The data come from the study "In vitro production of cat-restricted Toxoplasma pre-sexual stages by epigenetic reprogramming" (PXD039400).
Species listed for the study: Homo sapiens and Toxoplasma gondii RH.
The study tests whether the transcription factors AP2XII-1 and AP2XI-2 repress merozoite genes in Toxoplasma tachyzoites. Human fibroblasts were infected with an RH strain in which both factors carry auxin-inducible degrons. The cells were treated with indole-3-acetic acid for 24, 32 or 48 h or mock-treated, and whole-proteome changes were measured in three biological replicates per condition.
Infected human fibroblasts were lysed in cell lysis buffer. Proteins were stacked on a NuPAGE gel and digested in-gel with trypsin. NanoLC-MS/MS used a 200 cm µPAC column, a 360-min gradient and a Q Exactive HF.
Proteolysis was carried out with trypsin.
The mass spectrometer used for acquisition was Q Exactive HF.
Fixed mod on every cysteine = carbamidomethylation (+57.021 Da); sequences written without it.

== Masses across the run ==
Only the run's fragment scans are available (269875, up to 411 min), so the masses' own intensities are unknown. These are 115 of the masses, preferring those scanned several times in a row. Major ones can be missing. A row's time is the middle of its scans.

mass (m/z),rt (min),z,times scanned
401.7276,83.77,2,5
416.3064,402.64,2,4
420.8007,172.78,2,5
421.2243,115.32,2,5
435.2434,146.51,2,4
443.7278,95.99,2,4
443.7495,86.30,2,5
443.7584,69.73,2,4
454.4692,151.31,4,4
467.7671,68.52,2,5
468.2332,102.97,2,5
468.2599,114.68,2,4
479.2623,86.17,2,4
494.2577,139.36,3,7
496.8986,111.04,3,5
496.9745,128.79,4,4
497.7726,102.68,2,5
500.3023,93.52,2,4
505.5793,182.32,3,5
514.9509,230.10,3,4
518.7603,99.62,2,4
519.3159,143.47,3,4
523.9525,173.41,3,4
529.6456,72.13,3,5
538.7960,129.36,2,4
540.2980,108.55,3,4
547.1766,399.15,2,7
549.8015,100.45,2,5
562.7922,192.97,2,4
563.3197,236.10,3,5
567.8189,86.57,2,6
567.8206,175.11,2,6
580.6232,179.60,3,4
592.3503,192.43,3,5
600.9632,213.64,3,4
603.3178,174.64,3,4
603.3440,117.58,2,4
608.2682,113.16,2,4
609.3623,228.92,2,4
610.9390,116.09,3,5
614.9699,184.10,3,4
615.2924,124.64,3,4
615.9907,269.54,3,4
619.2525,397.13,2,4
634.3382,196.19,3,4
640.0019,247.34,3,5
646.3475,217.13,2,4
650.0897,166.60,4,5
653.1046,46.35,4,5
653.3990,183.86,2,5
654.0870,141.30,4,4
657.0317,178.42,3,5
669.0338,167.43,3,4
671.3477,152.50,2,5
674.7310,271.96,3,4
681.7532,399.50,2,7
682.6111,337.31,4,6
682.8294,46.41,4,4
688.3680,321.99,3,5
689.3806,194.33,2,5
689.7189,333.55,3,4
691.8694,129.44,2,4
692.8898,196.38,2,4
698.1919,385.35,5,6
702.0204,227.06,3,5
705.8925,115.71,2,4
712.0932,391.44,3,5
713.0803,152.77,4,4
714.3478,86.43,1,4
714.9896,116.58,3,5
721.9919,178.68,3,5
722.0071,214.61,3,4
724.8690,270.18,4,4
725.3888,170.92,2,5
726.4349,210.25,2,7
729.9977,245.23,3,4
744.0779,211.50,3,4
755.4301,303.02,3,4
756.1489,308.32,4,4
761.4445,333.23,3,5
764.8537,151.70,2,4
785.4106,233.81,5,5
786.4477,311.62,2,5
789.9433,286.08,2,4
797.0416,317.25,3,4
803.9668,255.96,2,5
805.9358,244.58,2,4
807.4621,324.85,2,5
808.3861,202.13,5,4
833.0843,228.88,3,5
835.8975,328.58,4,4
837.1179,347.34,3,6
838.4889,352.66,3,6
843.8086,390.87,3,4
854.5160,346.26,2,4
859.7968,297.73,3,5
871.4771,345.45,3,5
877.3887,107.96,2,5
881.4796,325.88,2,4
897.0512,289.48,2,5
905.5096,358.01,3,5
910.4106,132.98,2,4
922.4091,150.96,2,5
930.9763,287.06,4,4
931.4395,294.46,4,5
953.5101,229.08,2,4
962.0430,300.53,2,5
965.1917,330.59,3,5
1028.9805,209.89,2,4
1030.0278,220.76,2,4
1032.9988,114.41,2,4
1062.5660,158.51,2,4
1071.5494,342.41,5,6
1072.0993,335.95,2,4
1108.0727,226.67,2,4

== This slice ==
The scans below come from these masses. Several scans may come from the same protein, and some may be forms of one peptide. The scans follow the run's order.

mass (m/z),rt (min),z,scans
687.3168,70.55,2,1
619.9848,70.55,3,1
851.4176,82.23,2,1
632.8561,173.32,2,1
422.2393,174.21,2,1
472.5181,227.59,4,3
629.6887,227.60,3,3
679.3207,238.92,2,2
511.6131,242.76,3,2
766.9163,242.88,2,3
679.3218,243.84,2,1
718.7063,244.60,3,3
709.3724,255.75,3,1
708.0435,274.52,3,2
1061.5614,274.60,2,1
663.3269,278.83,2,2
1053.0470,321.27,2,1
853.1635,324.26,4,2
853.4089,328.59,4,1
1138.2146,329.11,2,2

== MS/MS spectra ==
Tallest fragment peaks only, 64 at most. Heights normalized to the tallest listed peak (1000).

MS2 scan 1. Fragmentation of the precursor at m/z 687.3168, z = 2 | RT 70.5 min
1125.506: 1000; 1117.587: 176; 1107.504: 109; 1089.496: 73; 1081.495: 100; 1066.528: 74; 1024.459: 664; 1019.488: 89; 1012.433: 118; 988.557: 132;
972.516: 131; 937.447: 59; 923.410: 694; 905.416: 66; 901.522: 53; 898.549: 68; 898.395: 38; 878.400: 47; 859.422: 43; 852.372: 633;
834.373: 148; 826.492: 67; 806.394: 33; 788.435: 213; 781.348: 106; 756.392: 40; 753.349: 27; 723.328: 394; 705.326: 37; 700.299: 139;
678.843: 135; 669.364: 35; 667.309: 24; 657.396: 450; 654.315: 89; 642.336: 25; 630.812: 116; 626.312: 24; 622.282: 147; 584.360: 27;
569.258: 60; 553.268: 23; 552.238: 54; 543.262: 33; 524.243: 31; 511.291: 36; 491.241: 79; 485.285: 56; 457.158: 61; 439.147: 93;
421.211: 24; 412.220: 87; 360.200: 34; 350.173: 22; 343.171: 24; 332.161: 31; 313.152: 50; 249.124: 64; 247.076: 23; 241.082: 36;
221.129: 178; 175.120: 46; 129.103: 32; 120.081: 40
Fragment assignments: 120.081 -> immonium F, 175.120 -> y1, 221.129 -> a2, 249.124 -> b2, 332.161 -> b3-H2O, 343.171 -> y3-NH3, 350.173 -> b3, 360.200 -> y3, 421.211 -> internal-FTTA, 491.241 -> y4, 622.282 -> y5, 705.326 -> y6-H2O, 723.328 -> y6, 852.372 -> y7, 923.410 -> y8, 1024.459 -> y9, 1107.504 -> y10-H2O, 1125.506 -> y10
Proposed peptides:
- TFTTAETMMNAR [99%]
Likely interfering peptide: QEESLMPSQVVK, 2+, precursor 687.85. Ions: 657.396 -> y6, 788.435 -> y7, 901.522 -> y8, 988.557 -> y9

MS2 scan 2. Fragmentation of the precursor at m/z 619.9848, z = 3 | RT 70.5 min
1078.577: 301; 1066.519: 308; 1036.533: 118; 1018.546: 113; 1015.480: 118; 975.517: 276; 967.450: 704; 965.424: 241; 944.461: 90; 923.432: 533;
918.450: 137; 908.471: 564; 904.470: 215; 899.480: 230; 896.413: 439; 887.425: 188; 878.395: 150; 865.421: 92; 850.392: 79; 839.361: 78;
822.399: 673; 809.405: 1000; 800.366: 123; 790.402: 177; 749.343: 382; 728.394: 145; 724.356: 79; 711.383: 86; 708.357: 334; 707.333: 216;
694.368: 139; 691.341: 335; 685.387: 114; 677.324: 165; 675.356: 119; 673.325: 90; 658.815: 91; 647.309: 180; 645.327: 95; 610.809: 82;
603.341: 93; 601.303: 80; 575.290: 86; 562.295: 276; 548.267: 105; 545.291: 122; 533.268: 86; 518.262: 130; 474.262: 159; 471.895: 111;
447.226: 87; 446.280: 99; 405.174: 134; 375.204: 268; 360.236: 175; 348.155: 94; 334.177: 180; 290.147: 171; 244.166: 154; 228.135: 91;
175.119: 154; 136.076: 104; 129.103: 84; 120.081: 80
Fragment assignments: 120.081 -> immonium F, 175.119 -> y1, 360.236 -> y3, 562.295 -> y5, 673.325 -> y6-H2O, 691.341 -> y6, 694.368 -> b6, 923.432 -> y8, 1018.546 -> b9-H2O
Proposed peptides:
- FPAHIQQLTMESN(+0.98)GKR [85%]

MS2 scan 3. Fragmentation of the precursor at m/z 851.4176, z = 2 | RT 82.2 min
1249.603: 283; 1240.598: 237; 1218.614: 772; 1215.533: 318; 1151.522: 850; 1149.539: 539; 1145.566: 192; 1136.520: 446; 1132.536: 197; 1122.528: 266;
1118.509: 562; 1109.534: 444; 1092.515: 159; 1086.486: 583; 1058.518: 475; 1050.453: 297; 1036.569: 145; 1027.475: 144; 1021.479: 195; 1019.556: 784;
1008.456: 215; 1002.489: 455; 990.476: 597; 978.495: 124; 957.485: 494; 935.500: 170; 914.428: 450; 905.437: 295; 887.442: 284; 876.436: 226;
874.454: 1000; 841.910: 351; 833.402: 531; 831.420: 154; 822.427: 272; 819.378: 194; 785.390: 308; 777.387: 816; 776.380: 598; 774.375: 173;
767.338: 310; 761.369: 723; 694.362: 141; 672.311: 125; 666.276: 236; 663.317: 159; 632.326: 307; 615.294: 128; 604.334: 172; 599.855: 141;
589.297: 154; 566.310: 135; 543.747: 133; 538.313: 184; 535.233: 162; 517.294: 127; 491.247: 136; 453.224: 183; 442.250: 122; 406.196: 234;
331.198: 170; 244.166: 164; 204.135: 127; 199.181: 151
Fragment assignments: 204.135 -> y2, 406.196 -> y4, 453.224 -> b4, 535.233 -> y5, 538.313 -> a5, 566.310 -> b5, 666.276 -> y6, 694.362 -> b6, 767.338 -> y7, 822.427 -> b7, 935.500 -> b8, 1008.456 -> y9, 1036.569 -> b9, 1118.509 -> y10-H2O, 1136.520 -> y10, 1249.603 -> y11
Proposed peptides:
- FPAHIQQLTMESN(+0.98)GK [85%]

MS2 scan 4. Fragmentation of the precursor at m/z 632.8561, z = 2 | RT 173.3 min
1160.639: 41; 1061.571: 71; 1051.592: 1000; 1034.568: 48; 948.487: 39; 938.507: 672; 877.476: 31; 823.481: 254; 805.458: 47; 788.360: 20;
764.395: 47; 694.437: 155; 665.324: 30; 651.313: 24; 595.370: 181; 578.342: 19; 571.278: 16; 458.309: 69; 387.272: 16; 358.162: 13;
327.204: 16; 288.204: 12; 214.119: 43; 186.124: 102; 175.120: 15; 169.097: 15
Fragment assignments: 175.120 -> y1, 186.124 -> a2, 214.119 -> b2, 288.204 -> y2, 327.204 -> b3, 358.162 -> internal-LDE, 387.272 -> y3, 458.309 -> y4, 571.278 -> b5, 578.342 -> y5-NH3, 595.370 -> y5, 694.437 -> y6, 823.481 -> y7, 938.507 -> y8, 1034.568 -> y9-NH3, 1051.592 -> y9
Proposed peptides:
- NVLDEVHAVLR [99%]

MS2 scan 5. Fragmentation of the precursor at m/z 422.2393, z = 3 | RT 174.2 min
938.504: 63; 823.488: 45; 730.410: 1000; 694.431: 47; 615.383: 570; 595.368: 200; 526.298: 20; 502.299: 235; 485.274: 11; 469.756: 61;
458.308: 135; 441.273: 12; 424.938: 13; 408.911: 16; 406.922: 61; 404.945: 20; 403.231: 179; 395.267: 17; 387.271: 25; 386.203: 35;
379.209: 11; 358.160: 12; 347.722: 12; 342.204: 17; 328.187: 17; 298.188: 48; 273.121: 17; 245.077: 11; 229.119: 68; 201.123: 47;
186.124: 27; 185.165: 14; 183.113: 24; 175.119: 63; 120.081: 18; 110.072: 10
Same neutral mass as scan 4, in a different charge state. Recurring here: scan 4's y1, y3, y4, y5, y6 and y8.
Fragment assignments: 110.072 -> immonium H, 175.119 -> y1, 186.124 -> a2, 298.188 -> y5^2, 328.187 -> internal-VLD, 347.722 -> y6^2, 358.160 -> internal-LDE, 387.271 -> y3, 458.308 -> y4, 469.756 -> y8^2, 526.298 -> y9^2, 595.368 -> y5, 694.431 -> y6, 938.504 -> y8
Proposed peptides:
- NVLDEVHAVLR [99%]

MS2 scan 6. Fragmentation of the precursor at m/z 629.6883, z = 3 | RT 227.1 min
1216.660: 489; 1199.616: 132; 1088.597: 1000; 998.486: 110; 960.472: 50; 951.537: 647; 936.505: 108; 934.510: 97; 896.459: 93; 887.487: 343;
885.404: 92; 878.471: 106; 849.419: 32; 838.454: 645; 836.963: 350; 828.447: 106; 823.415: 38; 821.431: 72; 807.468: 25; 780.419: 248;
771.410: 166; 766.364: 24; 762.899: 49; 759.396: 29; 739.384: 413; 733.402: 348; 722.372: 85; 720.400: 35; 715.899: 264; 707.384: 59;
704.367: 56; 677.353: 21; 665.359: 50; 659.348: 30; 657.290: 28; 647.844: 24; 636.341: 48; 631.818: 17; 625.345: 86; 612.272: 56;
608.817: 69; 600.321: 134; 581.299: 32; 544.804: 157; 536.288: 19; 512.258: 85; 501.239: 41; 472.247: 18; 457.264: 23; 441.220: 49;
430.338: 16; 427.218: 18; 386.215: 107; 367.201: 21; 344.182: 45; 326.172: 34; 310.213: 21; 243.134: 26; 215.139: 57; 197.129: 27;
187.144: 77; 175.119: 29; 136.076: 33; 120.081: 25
Fragment assignments: 175.119 -> y1, 187.144 -> a2, 197.129 -> b2-H2O, 215.139 -> b2, 243.134 -> internal-LE, 310.213 -> b3-H2O, 326.172 -> internal-TLE-H2O, 344.182 -> internal-TLE, 441.220 -> y3, 457.264 -> b4, 512.258 -> y4, 536.288 -> y9-NH3^2, 544.804 -> y9^2, 600.321 -> y10-NH3^2, 625.345 -> y5, 707.384 -> y12-NH3^2, 715.899 -> y12^2, 739.384 -> y6, 771.410 -> y13-H2O^2, 780.419 -> y13^2, 821.431 -> y7-NH3, 828.447 -> y14-NH3^2, 836.963 -> y14^2, 838.454 -> y7, 878.471 -> y15-H2O^2, 887.487 -> y15^2, 934.510 -> y8-NH3, 951.537 -> y8, 1088.597 -> y9, 1216.660 -> y10
Proposed peptides:
- ITLETLQHLVNLAHER [99%]

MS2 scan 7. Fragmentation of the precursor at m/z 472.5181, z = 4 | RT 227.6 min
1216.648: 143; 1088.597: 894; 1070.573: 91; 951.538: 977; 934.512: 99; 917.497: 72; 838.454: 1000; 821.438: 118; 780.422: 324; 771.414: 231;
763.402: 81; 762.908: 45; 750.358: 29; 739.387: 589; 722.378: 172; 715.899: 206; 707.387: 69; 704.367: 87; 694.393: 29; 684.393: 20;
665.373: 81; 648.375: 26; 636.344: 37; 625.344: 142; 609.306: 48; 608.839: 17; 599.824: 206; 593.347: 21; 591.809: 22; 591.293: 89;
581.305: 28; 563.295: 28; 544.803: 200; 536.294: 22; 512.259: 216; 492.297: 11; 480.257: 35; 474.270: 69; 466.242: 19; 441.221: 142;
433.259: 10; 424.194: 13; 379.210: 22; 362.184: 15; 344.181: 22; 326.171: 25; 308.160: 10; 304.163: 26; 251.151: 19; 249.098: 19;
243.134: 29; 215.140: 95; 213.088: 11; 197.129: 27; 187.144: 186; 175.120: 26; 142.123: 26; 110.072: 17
Same neutral mass as scan 6, at another charge and at about the same time. Recurring here: that scan's y6, y7, y8, y9, y9^2, y10, y12^2 and y13^2.
Fragment assignments: 110.072 -> immonium H, 175.120 -> y1, 187.144 -> a2, 197.129 -> b2-H2O, 215.140 -> b2, 243.134 -> internal-LE, 251.151 -> internal-HL, 304.163 -> y2, 326.171 -> internal-TLE-H2O, 344.181 -> internal-TLE, 379.210 -> internal-LQH, 424.194 -> y3-NH3, 441.221 -> y3, 480.257 -> internal-TLQH, 492.297 -> internal-LQHL, 512.259 -> y4, 536.294 -> y9-NH3^2, 544.803 -> y9^2, 599.824 -> y10-H2O^2, 625.344 -> y5, 665.373 -> y11^2, 707.387 -> y12-NH3^2, 715.899 -> y12^2, 739.387 -> y6, 771.414 -> y13-H2O^2, 780.422 -> y13^2, 838.454 -> y7, 934.512 -> y8-NH3, 951.538 -> y8, 1088.597 -> y9, 1216.648 -> y10
Proposed peptides:
- ITLETLQHLVNLAHER [99%]

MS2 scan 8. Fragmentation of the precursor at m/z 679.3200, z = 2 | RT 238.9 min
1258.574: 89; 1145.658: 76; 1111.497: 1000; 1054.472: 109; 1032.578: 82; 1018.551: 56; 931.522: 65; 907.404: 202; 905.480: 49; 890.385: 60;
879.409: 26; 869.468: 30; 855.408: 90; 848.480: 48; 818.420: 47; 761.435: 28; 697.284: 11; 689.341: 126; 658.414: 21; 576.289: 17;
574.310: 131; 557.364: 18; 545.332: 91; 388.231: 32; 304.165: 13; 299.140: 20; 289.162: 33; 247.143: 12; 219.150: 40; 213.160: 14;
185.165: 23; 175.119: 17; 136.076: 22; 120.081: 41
Fragment assignments: 120.081 -> immonium F, 175.119 -> y1, 219.150 -> a2, 247.143 -> b2, 289.162 -> y3, 304.165 -> b3, 388.231 -> y4, 574.310 -> y5, 689.341 -> y6, 890.385 -> y7-NH3, 907.404 -> y7, 1054.472 -> y8, 1111.497 -> y9, 1258.574 -> y10
Proposed peptides:
- VFGFW(+31.99)DWVGGR [90%]

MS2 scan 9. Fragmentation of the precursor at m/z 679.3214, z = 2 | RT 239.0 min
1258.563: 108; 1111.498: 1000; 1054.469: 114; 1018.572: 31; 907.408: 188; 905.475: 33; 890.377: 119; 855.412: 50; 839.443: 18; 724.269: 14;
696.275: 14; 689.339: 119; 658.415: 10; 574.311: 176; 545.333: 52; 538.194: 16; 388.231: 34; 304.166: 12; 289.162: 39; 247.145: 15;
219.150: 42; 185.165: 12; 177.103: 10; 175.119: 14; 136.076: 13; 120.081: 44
The same precursor as scan 8 and at about the same time. Shared peaks include that scan's y3, y4, y5, y6, y7, y8, y9 and y10.
Fragment assignments: 120.081 -> immonium F, 175.119 -> y1, 219.150 -> a2, 247.145 -> b2, 289.162 -> y3, 304.166 -> b3, 388.231 -> y4, 538.194 -> internal-GFW(+31.99)D, 574.311 -> y5, 689.339 -> y6, 890.377 -> y7-NH3, 907.408 -> y7, 1054.469 -> y8, 1111.498 -> y9, 1258.563 -> y10
Proposed peptides:
- VFGFW(+31.99)DWVGGR [90%]

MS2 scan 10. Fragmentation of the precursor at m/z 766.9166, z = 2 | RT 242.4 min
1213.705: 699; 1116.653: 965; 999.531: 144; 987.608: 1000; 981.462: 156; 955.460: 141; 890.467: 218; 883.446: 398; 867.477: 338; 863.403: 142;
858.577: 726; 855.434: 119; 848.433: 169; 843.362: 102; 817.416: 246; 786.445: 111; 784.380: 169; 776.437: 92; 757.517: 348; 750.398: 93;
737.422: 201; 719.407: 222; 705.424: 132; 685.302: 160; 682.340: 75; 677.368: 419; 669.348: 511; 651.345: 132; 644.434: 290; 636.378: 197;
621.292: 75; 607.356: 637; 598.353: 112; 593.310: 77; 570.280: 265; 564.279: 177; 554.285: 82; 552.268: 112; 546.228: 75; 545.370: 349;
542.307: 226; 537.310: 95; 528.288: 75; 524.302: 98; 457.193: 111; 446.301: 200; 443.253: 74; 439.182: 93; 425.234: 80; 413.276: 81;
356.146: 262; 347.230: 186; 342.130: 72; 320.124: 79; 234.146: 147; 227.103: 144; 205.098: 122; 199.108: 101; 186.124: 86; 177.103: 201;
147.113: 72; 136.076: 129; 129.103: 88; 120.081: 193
Fragment assignments: 120.081 -> immonium F, 129.103 -> y1-H2O, 147.113 -> y1, 177.103 -> a2, 199.108 -> internal-PE-CO, 205.098 -> b2, 227.103 -> internal-PE, 234.146 -> y2, 320.124 -> b3, 342.130 -> internal-DPE, 347.230 -> y3, 356.146 -> internal-PEE, 413.276 -> internal-TLVV, 443.253 -> internal-ETLV, 446.301 -> y4, 457.193 -> internal-PEET, 545.370 -> y5, 546.228 -> b5, 570.280 -> internal-PEETL, 598.353 -> y11-H2O^2, 607.356 -> y11^2, 644.434 -> y6, 669.348 -> internal-PEETLV, 757.517 -> y7, 858.577 -> y8, 987.608 -> y9, 1116.653 -> y10, 1213.705 -> y11
Proposed peptides:
- GFDPEETLVVVISK [99%]

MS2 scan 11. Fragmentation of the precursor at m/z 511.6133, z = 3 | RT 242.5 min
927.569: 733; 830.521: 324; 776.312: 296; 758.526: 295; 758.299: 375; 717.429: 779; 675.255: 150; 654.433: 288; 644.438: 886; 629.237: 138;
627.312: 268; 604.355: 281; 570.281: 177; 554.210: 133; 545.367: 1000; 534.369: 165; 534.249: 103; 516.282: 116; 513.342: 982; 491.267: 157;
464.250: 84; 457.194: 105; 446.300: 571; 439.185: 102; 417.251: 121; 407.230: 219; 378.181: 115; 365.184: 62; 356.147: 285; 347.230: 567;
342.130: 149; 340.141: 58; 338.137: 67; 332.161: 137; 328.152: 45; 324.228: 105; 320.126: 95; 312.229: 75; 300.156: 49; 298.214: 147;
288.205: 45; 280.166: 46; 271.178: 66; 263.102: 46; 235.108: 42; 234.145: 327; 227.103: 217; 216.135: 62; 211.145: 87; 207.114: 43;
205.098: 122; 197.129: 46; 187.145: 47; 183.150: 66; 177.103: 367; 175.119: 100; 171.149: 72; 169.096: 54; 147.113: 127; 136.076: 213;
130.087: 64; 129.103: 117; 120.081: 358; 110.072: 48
Same neutral mass as scan 10, at another charge and at about the same time. The peaks in common include that scan's b2, b3, y1, y2, y3, y4, y5 and y6.
Fragment assignments: 120.081 -> immonium F, 129.103 -> y1-H2O, 130.087 -> y1-NH3, 147.113 -> y1, 177.103 -> a2, 205.098 -> b2, 216.135 -> y2-H2O, 234.145 -> y2, 298.214 -> internal-VVV, 312.229 -> internal-LVV, 320.126 -> b3, 338.137 -> internal-PEE-H2O, 342.130 -> internal-DPE, 347.230 -> y3, 356.147 -> internal-PEE, 446.300 -> y4, 457.194 -> internal-PEET, 545.367 -> y5, 570.281 -> internal-PEETL, 644.438 -> y6, 758.299 -> b7-H2O, 776.312 -> b7
Proposed peptides:
- GFDPEETLVVVISK [99%]

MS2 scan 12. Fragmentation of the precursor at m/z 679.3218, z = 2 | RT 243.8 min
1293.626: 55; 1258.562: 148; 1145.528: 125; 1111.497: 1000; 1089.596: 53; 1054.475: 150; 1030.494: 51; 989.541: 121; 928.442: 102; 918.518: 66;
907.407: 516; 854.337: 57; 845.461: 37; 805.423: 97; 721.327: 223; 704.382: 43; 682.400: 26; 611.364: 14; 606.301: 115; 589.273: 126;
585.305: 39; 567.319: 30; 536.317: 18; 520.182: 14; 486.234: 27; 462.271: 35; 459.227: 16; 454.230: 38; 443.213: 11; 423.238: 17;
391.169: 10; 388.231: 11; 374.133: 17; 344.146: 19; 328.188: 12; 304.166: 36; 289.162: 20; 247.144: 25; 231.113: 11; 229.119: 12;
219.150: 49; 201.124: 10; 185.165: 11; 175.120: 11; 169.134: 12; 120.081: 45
Same precursor as scan 9, but 5 min later. A modification may sit on another residue here, which would move the fragments between the two sites. Shared peaks include scan 9's b3, y1, y3, y4, y7, y8, y9 and y10.
Fragment assignments: 120.081 -> immonium F, 175.120 -> y1, 219.150 -> a2, 247.144 -> b2, 289.162 -> y3, 304.166 -> b3, 388.231 -> y4, 520.182 -> internal-WDW(+31.99), 589.273 -> y5-NH3, 606.301 -> y5, 721.327 -> y6, 907.407 -> y7, 1054.475 -> y8, 1111.497 -> y9, 1258.562 -> y10
Proposed peptides:
- VFGFWDW(+31.99)VGGR [90%]

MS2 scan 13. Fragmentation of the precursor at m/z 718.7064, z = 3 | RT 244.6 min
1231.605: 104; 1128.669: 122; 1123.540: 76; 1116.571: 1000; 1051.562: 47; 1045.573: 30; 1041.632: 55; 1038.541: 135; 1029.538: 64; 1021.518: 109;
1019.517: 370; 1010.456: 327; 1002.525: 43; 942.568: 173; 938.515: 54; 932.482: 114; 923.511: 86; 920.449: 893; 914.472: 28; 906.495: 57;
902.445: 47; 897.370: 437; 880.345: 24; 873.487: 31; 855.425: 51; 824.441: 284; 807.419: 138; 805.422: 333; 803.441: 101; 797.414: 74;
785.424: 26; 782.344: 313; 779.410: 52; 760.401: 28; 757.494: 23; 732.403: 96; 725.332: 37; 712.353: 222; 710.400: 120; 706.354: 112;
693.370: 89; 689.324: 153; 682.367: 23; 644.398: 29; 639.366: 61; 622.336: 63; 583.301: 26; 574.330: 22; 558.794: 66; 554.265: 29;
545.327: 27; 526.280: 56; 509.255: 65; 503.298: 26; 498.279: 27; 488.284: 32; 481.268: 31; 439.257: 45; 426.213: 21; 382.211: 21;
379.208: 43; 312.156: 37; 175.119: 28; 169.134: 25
Fragment assignments: 175.119 -> y1, 312.156 -> internal-VDP, 379.208 -> b3, 488.284 -> y4, 509.255 -> b4-NH3, 526.280 -> b4, 558.794 -> y9^2, 622.336 -> b5-NH3, 639.366 -> b5, 689.324 -> y5-NH3, 693.370 -> b6-NH3, 706.354 -> y5, 710.400 -> b6, 805.422 -> y6, 807.419 -> b7-NH3, 824.441 -> b7, 902.445 -> y7-H2O, 920.449 -> y7, 923.511 -> b8, 1019.517 -> y8, 1021.518 -> b9-NH3, 1038.541 -> b9, 1116.571 -> y9, 1231.605 -> y10
Proposed peptides:
- QIHFLANVDPVDVW(+31.99)LAER [90%]

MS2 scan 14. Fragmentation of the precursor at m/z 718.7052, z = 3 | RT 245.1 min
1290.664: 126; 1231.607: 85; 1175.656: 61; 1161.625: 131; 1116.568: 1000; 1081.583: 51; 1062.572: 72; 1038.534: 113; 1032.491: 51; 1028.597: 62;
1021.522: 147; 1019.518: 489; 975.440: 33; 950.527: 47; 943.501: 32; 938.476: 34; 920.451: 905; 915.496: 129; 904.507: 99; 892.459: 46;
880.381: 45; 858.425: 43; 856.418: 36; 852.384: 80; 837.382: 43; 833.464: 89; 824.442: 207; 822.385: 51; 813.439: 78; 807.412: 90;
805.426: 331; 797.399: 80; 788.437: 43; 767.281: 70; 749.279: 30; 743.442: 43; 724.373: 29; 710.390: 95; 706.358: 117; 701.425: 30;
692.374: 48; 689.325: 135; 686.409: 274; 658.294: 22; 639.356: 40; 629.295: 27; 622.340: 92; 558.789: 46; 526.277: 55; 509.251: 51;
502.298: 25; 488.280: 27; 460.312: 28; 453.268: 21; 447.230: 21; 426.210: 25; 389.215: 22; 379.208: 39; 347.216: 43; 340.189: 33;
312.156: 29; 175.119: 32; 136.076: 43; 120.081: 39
The same precursor as scan 13. Shared peaks include that scan's y4, y5, y6, y7, y8, y9, y9^2 and y10.
Fragment assignments: 120.081 -> immonium F, 175.119 -> y1, 312.156 -> internal-VDP, 379.208 -> b3, 488.280 -> y4, 509.251 -> b4-NH3, 526.277 -> b4, 558.789 -> y9^2, 622.340 -> b5-NH3, 629.295 -> internal-PVDVW(+31.99), 639.356 -> b5, 689.325 -> y5-NH3, 706.358 -> y5, 710.390 -> b6, 805.426 -> y6, 807.412 -> b7-NH3, 824.442 -> b7, 920.451 -> y7, 1019.518 -> y8, 1021.522 -> b9-NH3, 1038.534 -> b9, 1116.568 -> y9, 1231.607 -> y10
Proposed peptides:
- QIHFLANVDPVDVW(+31.99)LAER [90%]

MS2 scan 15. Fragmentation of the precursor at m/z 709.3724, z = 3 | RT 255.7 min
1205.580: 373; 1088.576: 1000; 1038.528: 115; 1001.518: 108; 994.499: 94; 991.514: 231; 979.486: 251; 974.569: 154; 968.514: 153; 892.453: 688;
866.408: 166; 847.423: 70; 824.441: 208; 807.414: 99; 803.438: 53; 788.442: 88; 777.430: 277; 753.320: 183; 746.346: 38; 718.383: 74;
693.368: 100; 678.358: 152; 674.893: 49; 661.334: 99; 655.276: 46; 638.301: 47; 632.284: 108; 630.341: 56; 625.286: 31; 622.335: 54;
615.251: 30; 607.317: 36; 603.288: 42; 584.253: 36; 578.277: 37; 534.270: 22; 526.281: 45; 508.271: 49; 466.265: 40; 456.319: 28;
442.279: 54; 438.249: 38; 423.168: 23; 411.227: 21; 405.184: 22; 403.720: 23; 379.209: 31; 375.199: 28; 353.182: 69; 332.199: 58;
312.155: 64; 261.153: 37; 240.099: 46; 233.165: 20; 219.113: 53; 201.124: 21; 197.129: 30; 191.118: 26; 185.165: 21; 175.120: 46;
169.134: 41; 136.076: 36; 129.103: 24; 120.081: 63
Compared with scan 14, the neutral mass is about 28.00 Da lighter. Shared peaks include scan 14's b3, b4, b7, b9 and y1. Shifted by that mass: scan 14's y5 to 678.358, y6 to 777.430, y7 to 892.453, y8 to 991.514, y9 to 1088.576.
Fragment assignments: 120.081 -> immonium F, 169.134 -> internal-PV-CO, 175.120 -> y1, 197.129 -> internal-PV, 312.155 -> internal-VDP, 332.199 -> internal-FLA, 375.199 -> y3, 379.209 -> b3, 403.720 -> b7-H2O^2, 411.227 -> internal-VDPV, 508.271 -> b4-H2O, 526.281 -> b4, 622.335 -> b5-NH3, 661.334 -> y5-NH3, 678.358 -> y5, 693.368 -> b6-NH3, 777.430 -> y6, 807.414 -> b7-NH3, 824.441 -> b7, 892.453 -> y7, 991.514 -> y8, 1038.528 -> b9, 1088.576 -> y9
Proposed peptides:
- QIHFLANVDPVDVW(+3.99)LAER [85%]

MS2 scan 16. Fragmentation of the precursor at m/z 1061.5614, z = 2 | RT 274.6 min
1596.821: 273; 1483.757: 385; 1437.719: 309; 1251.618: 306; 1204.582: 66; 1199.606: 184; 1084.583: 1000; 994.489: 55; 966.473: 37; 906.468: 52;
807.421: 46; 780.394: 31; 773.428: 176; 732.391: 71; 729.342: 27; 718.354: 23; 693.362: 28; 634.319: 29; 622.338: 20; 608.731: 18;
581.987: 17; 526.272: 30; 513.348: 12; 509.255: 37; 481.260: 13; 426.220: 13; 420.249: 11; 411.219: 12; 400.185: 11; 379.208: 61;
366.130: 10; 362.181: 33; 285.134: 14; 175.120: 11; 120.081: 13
Against scan 15, the neutral mass is about 3.99 Da lighter. Shared peaks include that scan's b3, b4 and y1. Shifted by that mass: that scan's y6 to 773.428, y9 to 1084.583.
Fragment assignments: 120.081 -> immonium F, 175.120 -> y1, 285.134 -> internal-HF, 362.181 -> b3-NH3, 379.208 -> b3, 400.185 -> internal-ANVD, 509.255 -> b4-NH3, 526.272 -> b4, 622.338 -> b5-NH3, 693.362 -> b6-NH3, 773.428 -> y6, 807.421 -> b7-NH3, 906.468 -> b8-NH3, 1084.583 -> y9, 1199.606 -> y10, 1483.757 -> y13, 1596.821 -> y14
Proposed peptides:
- QIHFLANVDPVDVWLAER [90%]
Likely interfering peptide: FVSDYASVSGLFDVTRDEL, 2+, precursor 1060.51. Ions: 732.391 -> y6, 994.489 -> y8, 1251.618 -> y11, 1437.719 -> y13

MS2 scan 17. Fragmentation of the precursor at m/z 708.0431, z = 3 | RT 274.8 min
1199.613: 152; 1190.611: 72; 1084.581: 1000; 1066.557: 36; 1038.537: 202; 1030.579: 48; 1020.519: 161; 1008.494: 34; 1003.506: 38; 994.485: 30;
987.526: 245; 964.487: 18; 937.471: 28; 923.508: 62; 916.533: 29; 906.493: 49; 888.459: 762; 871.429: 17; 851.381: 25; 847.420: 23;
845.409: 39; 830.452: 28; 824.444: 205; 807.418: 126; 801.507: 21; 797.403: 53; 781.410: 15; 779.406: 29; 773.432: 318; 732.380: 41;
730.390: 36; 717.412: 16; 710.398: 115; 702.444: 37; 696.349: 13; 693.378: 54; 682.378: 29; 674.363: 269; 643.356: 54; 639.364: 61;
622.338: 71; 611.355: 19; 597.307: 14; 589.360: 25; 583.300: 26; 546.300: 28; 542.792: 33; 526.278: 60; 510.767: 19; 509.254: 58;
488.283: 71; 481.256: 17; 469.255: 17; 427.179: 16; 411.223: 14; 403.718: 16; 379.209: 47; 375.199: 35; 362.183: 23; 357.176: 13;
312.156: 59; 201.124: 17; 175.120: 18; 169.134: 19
The same neutral mass as scan 16, at another charge and at about the same time. The peaks in common include that scan's b3, b4, y1, y6, y9 and y10.
Fragment assignments: 175.120 -> y1, 312.156 -> internal-VDP, 362.183 -> b3-NH3, 375.199 -> y3, 379.209 -> b3, 403.718 -> b7-H2O^2, 411.223 -> internal-VDPV, 469.255 -> internal-HFLA, 488.283 -> y4, 509.254 -> b4-NH3, 510.767 -> b9-H2O^2, 526.278 -> b4, 542.792 -> y9^2, 597.307 -> internal-PVDVW, 622.338 -> b5-NH3, 639.364 -> b5, 674.363 -> y5, 693.378 -> b6-NH3, 710.398 -> b6, 773.432 -> y6, 807.418 -> b7-NH3, 824.444 -> b7, 871.429 -> y7-NH3, 888.459 -> y7, 906.493 -> b8-NH3, 923.508 -> b8, 987.526 -> y8, 1020.519 -> b9-H2O, 1038.537 -> b9, 1084.581 -> y9, 1199.613 -> y10
Proposed peptides:
- QIHFLANVDPVDVWLAER [99%]

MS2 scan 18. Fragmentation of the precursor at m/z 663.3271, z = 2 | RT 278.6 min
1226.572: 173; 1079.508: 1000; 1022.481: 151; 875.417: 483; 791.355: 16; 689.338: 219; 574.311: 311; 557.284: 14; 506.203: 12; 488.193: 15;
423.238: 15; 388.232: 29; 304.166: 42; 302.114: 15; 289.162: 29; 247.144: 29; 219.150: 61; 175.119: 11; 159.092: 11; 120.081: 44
Relative to scan 8, this peptide measures about 31.99 Da lighter. The peaks in common include scan 8's b2, b3, y1, y3, y4, y5 and y6. Shifted by that mass: that scan's y7 to 875.417, y8 to 1022.481, y9 to 1079.508, y10 to 1226.572.
Fragment assignments: 120.081 -> immonium F, 159.092 -> immonium W, 175.119 -> y1, 219.150 -> a2, 247.144 -> b2, 289.162 -> y3, 302.114 -> internal-WD, 304.166 -> b3, 388.232 -> y4, 488.193 -> internal-WDW, 506.203 -> internal-GFWD, 557.284 -> y5-NH3, 574.311 -> y5, 689.338 -> y6, 875.417 -> y7, 1022.481 -> y8, 1079.508 -> y9, 1226.572 -> y10
Proposed peptides:
- VFGFWDWVGGR [99%]

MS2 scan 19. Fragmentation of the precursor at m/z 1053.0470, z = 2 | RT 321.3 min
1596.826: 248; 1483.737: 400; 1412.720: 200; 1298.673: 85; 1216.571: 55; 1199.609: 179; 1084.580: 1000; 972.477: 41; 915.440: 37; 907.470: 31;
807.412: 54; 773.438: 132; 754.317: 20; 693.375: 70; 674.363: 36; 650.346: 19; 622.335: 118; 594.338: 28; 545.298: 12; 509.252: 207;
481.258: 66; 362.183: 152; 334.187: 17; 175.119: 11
Compared with scan 17, this peptide measures about 17.03 Da lighter. Recurring here: that scan's y1, y5, y6, y9 and y10. Moved by the same mass: scan 17's b3 to 362.183, b4 to 509.252, b5 to 622.335, b6 to 693.375, b7 to 807.412.
Fragment assignments: 175.119 -> y1, 334.187 -> a3, 362.183 -> b3, 481.258 -> a4, 509.252 -> b4, 594.338 -> a5, 622.335 -> b5, 674.363 -> y5, 693.375 -> b6, 773.438 -> y6, 807.412 -> b7, 1084.580 -> y9, 1199.609 -> y10, 1298.673 -> y11, 1412.720 -> y12, 1596.826 -> y14
Proposed peptides:
- (-17.03)-QIHFLANVDPVDVWLAER [99%]

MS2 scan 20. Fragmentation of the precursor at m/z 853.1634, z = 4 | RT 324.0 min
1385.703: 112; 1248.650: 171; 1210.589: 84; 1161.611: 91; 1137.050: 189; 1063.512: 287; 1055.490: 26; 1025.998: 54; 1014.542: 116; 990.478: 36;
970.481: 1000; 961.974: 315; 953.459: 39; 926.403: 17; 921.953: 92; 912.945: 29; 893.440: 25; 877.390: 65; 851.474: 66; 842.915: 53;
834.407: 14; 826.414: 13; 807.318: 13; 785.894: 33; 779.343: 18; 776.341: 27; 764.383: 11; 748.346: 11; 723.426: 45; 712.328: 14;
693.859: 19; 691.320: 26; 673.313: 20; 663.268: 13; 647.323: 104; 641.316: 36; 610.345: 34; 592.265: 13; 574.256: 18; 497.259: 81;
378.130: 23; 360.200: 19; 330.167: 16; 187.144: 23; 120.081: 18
Fragment assignments: 120.081 -> immonium F, 187.144 -> a2, 330.167 -> b3, 360.200 -> y3, 378.130 -> internal-DFD, 497.259 -> y4, 574.256 -> b5-H2O, 592.265 -> b5, 610.345 -> y5, 647.323 -> y17^3, 673.313 -> b6-H2O, 691.320 -> b6, 723.426 -> y6, 748.346 -> b7, 785.894 -> y13^2, 834.407 -> y14-NH3^2, 842.915 -> y14^2, 851.474 -> y7, 877.390 -> b8, 893.440 -> y15^2, 912.945 -> y16-H2O^2, 921.953 -> y16^2, 961.974 -> y17-NH3^2, 970.481 -> y17^2, 990.478 -> b9, 1014.542 -> y8, 1025.998 -> y18-H2O^2, 1063.512 -> y19^2, 1137.050 -> y20^2, 1161.611 -> y9, 1210.589 -> y21^2, 1248.650 -> y10, 1385.703 -> y11
Proposed peptides:
- TLDFDVGEIFFGEPGTNGQHSFYQLIHQGR [99%]

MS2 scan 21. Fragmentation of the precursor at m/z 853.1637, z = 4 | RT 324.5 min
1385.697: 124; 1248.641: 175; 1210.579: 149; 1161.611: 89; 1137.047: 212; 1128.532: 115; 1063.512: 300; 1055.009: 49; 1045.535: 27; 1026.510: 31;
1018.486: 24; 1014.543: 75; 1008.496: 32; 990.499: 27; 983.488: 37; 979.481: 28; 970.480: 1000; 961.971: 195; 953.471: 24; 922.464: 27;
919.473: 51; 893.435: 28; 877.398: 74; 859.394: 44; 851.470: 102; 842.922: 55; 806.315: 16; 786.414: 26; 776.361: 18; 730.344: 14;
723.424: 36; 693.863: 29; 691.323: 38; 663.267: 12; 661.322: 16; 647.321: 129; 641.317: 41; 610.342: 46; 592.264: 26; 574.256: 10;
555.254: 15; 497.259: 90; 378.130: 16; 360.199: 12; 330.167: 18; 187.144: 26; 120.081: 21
Same precursor as scan 20. The peaks in common include that scan's y11, y14^2, y15^2, y17^2, y17^3, y19^2, y20^2 and y21^2.
Fragment assignments: 120.081 -> immonium F, 187.144 -> a2, 330.167 -> b3, 360.199 -> y3, 378.130 -> internal-DFD, 497.259 -> y4, 555.254 -> internal-PGTNGQ, 574.256 -> b5-H2O, 592.264 -> b5, 610.342 -> y5, 647.321 -> y17^3, 691.323 -> b6, 723.424 -> y6, 730.344 -> b7-H2O, 842.922 -> y14^2, 851.470 -> y7, 859.394 -> b8-H2O, 877.398 -> b8, 893.435 -> y15^2, 961.971 -> y17-NH3^2, 970.480 -> y17^2, 1014.543 -> y8, 1055.009 -> y19-NH3^2, 1063.512 -> y19^2, 1128.532 -> y20-NH3^2, 1137.047 -> y20^2, 1161.611 -> y9, 1210.579 -> y21^2, 1248.641 -> y10, 1385.697 -> y11
Proposed peptides:
- TLDFDVGEIFFGEPGTNGQHSFYQLIHQGR [99%]

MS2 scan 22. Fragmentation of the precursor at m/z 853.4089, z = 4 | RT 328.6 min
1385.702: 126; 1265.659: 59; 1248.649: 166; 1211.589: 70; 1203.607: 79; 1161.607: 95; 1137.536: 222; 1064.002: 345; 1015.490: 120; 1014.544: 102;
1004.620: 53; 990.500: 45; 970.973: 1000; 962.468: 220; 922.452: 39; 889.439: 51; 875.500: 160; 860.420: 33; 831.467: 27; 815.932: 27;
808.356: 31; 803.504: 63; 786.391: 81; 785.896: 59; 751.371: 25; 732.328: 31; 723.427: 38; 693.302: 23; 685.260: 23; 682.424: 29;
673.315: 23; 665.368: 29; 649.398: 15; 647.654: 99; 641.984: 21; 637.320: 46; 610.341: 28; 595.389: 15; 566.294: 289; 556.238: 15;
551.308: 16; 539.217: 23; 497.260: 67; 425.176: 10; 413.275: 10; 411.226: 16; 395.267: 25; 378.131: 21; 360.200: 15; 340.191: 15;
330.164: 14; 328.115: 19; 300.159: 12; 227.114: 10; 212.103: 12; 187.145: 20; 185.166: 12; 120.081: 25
Relative to scan 21, this peptide measures about 0.98 Da heavier. Shared peaks include that scan's y3, y4, y5, y6, y8, y9, y10 and y11. Shifted by that mass, divided by the ion's charge: scan 21's y17^2 to 970.973, y17^3 to 647.654, y19^2 to 1064.002.
Fragment assignments: 120.081 -> immonium F, 187.145 -> a2, 330.164 -> b3, 360.200 -> y3, 378.131 -> internal-DFD, 497.260 -> y4, 556.238 -> internal-PGTN(+0.98)GQ, 610.341 -> y5, 647.654 -> y17^3, 673.315 -> b6-H2O, 723.427 -> y6, 785.896 -> y13^2, 786.391 -> y13^2 M+1, 922.452 -> y16^2, 962.468 -> y17-NH3^2, 970.973 -> y17^2, 1014.544 -> y8, 1064.002 -> y19^2, 1137.536 -> b10, 1161.607 -> y9, 1248.649 -> y10, 1385.702 -> y11
Proposed peptides:
- TLDFDVGEIFFGEPGTN(+0.98)GQHSFYQLIHQGR [90%]

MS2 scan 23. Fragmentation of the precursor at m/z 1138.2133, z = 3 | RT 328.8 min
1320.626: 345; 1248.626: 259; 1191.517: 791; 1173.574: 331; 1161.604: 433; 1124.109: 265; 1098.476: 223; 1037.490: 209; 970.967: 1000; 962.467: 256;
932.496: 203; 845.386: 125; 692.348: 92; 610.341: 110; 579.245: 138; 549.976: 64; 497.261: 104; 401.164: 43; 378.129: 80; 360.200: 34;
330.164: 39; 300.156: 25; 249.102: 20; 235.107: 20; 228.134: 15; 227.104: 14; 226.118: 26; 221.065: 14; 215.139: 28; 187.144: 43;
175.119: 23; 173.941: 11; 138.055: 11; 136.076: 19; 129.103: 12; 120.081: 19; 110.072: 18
Fragment assignments: 110.072 -> immonium H, 120.081 -> immonium F, 136.076 -> immonium Y, 175.119 -> y1, 187.144 -> a2, 215.139 -> b2, 227.104 -> internal-EP, 235.107 -> internal-SF, 300.156 -> internal-GEI, 330.164 -> b3, 360.200 -> y3, 378.129 -> internal-DFD, 401.164 -> internal-DVGE, 497.261 -> y4, 610.341 -> y5, 962.467 -> y17-NH3^2, 970.967 -> y17^2, 1161.604 -> y9, 1248.626 -> y10
Proposed peptides:
- TLDFDVGEIFFGEPGTN(+0.98)GQHSFYQLIHQGR picked at isotope +2 [80%]
- TLDFDVGEIFFGEPGTNGQ(+0.98)HSFYQLIHQGR picked at isotope +2 [5%]

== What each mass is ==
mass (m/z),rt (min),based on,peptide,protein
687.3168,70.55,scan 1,TFTTAETMMNAR,Glucose-6-phosphate isomerase (A0A7J6KBG1)
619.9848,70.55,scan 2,FPAHIQQLTMESN(+0.98)GKR,Glucose-6-phosphate isomerase (A0A7J6KBG1)
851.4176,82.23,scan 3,FPAHIQQLTMESN(+0.98)GK,Glucose-6-phosphate isomerase (A0A7J6KBG1)
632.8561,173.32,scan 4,NVLDEVHAVLR,Glucose-6-phosphate isomerase (A0A7J6KBG1)
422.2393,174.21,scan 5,NVLDEVHAVLR,Glucose-6-phosphate isomerase (A0A7J6KBG1)
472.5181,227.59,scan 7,ITLETLQHLVNLAHER,Glucose-6-phosphate isomerase (A0A7J6KBG1)
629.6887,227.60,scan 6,ITLETLQHLVNLAHER,Glucose-6-phosphate isomerase (A0A7J6KBG1)
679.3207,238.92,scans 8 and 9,VFGFW(+31.99)DWVGGR,Glucose-6-phosphate isomerase (A0A7J6KBG1)
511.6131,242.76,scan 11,GFDPEETLVVVISK,Glucose-6-phosphate isomerase (A0A7J6KBG1)
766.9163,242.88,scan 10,GFDPEETLVVVISK,Glucose-6-phosphate isomerase (A0A7J6KBG1)
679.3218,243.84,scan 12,VFGFWDW(+31.99)VGGR,Glucose-6-phosphate isomerase (A0A7J6KBG1)
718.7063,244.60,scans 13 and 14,QIHFLANVDPVDVW(+31.99)LAER,Glucose-6-phosphate isomerase (A0A7J6KBG1)
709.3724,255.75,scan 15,QIHFLANVDPVDVW(+3.99)LAER,Glucose-6-phosphate isomerase (A0A7J6KBG1)
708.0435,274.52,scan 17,QIHFLANVDPVDVWLAER,Glucose-6-phosphate isomerase (A0A7J6KBG1)
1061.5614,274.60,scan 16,QIHFLANVDPVDVWLAER,Glucose-6-phosphate isomerase (A0A7J6KBG1)
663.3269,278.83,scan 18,VFGFWDWVGGR,Glucose-6-phosphate isomerase (A0A7J6KBG1)
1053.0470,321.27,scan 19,(-17.03)-QIHFLANVDPVDVWLAER,Glucose-6-phosphate isomerase (A0A7J6KBG1)
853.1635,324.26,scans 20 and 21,TLDFDVGEIFFGEPGTNGQHSFYQLIHQGR,Glucose-6-phosphate isomerase (A0A7J6KBG1)
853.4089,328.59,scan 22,TLDFDVGEIFFGEPGTN(+0.98)GQHSFYQLIHQGR,Glucose-6-phosphate isomerase (A0A7J6KBG1)
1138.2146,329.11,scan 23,TLDFDVGEIFFGEPGTN(+0.98)GQHSFYQLIHQGR picked at isotope +2 (uncertain),Glucose-6-phosphate isomerase (A0A7J6KBG1)

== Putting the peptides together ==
- Scans 1, 2, 3, 4, 5, 6, 7, 8, 9, 10, 11, 12, 13, 14, 15, 16, 17, 18, 19, 20, 21, 22 and 23: 9 peptides of Glucose-6-phosphate isomerase (TGRH88_027150, A0A7J6KBG1, Toxoplasma gondii). These scans cover residues 155-170, 213-223, 281-324, 365-375, 451-466 and 473-502 of its 661 residues.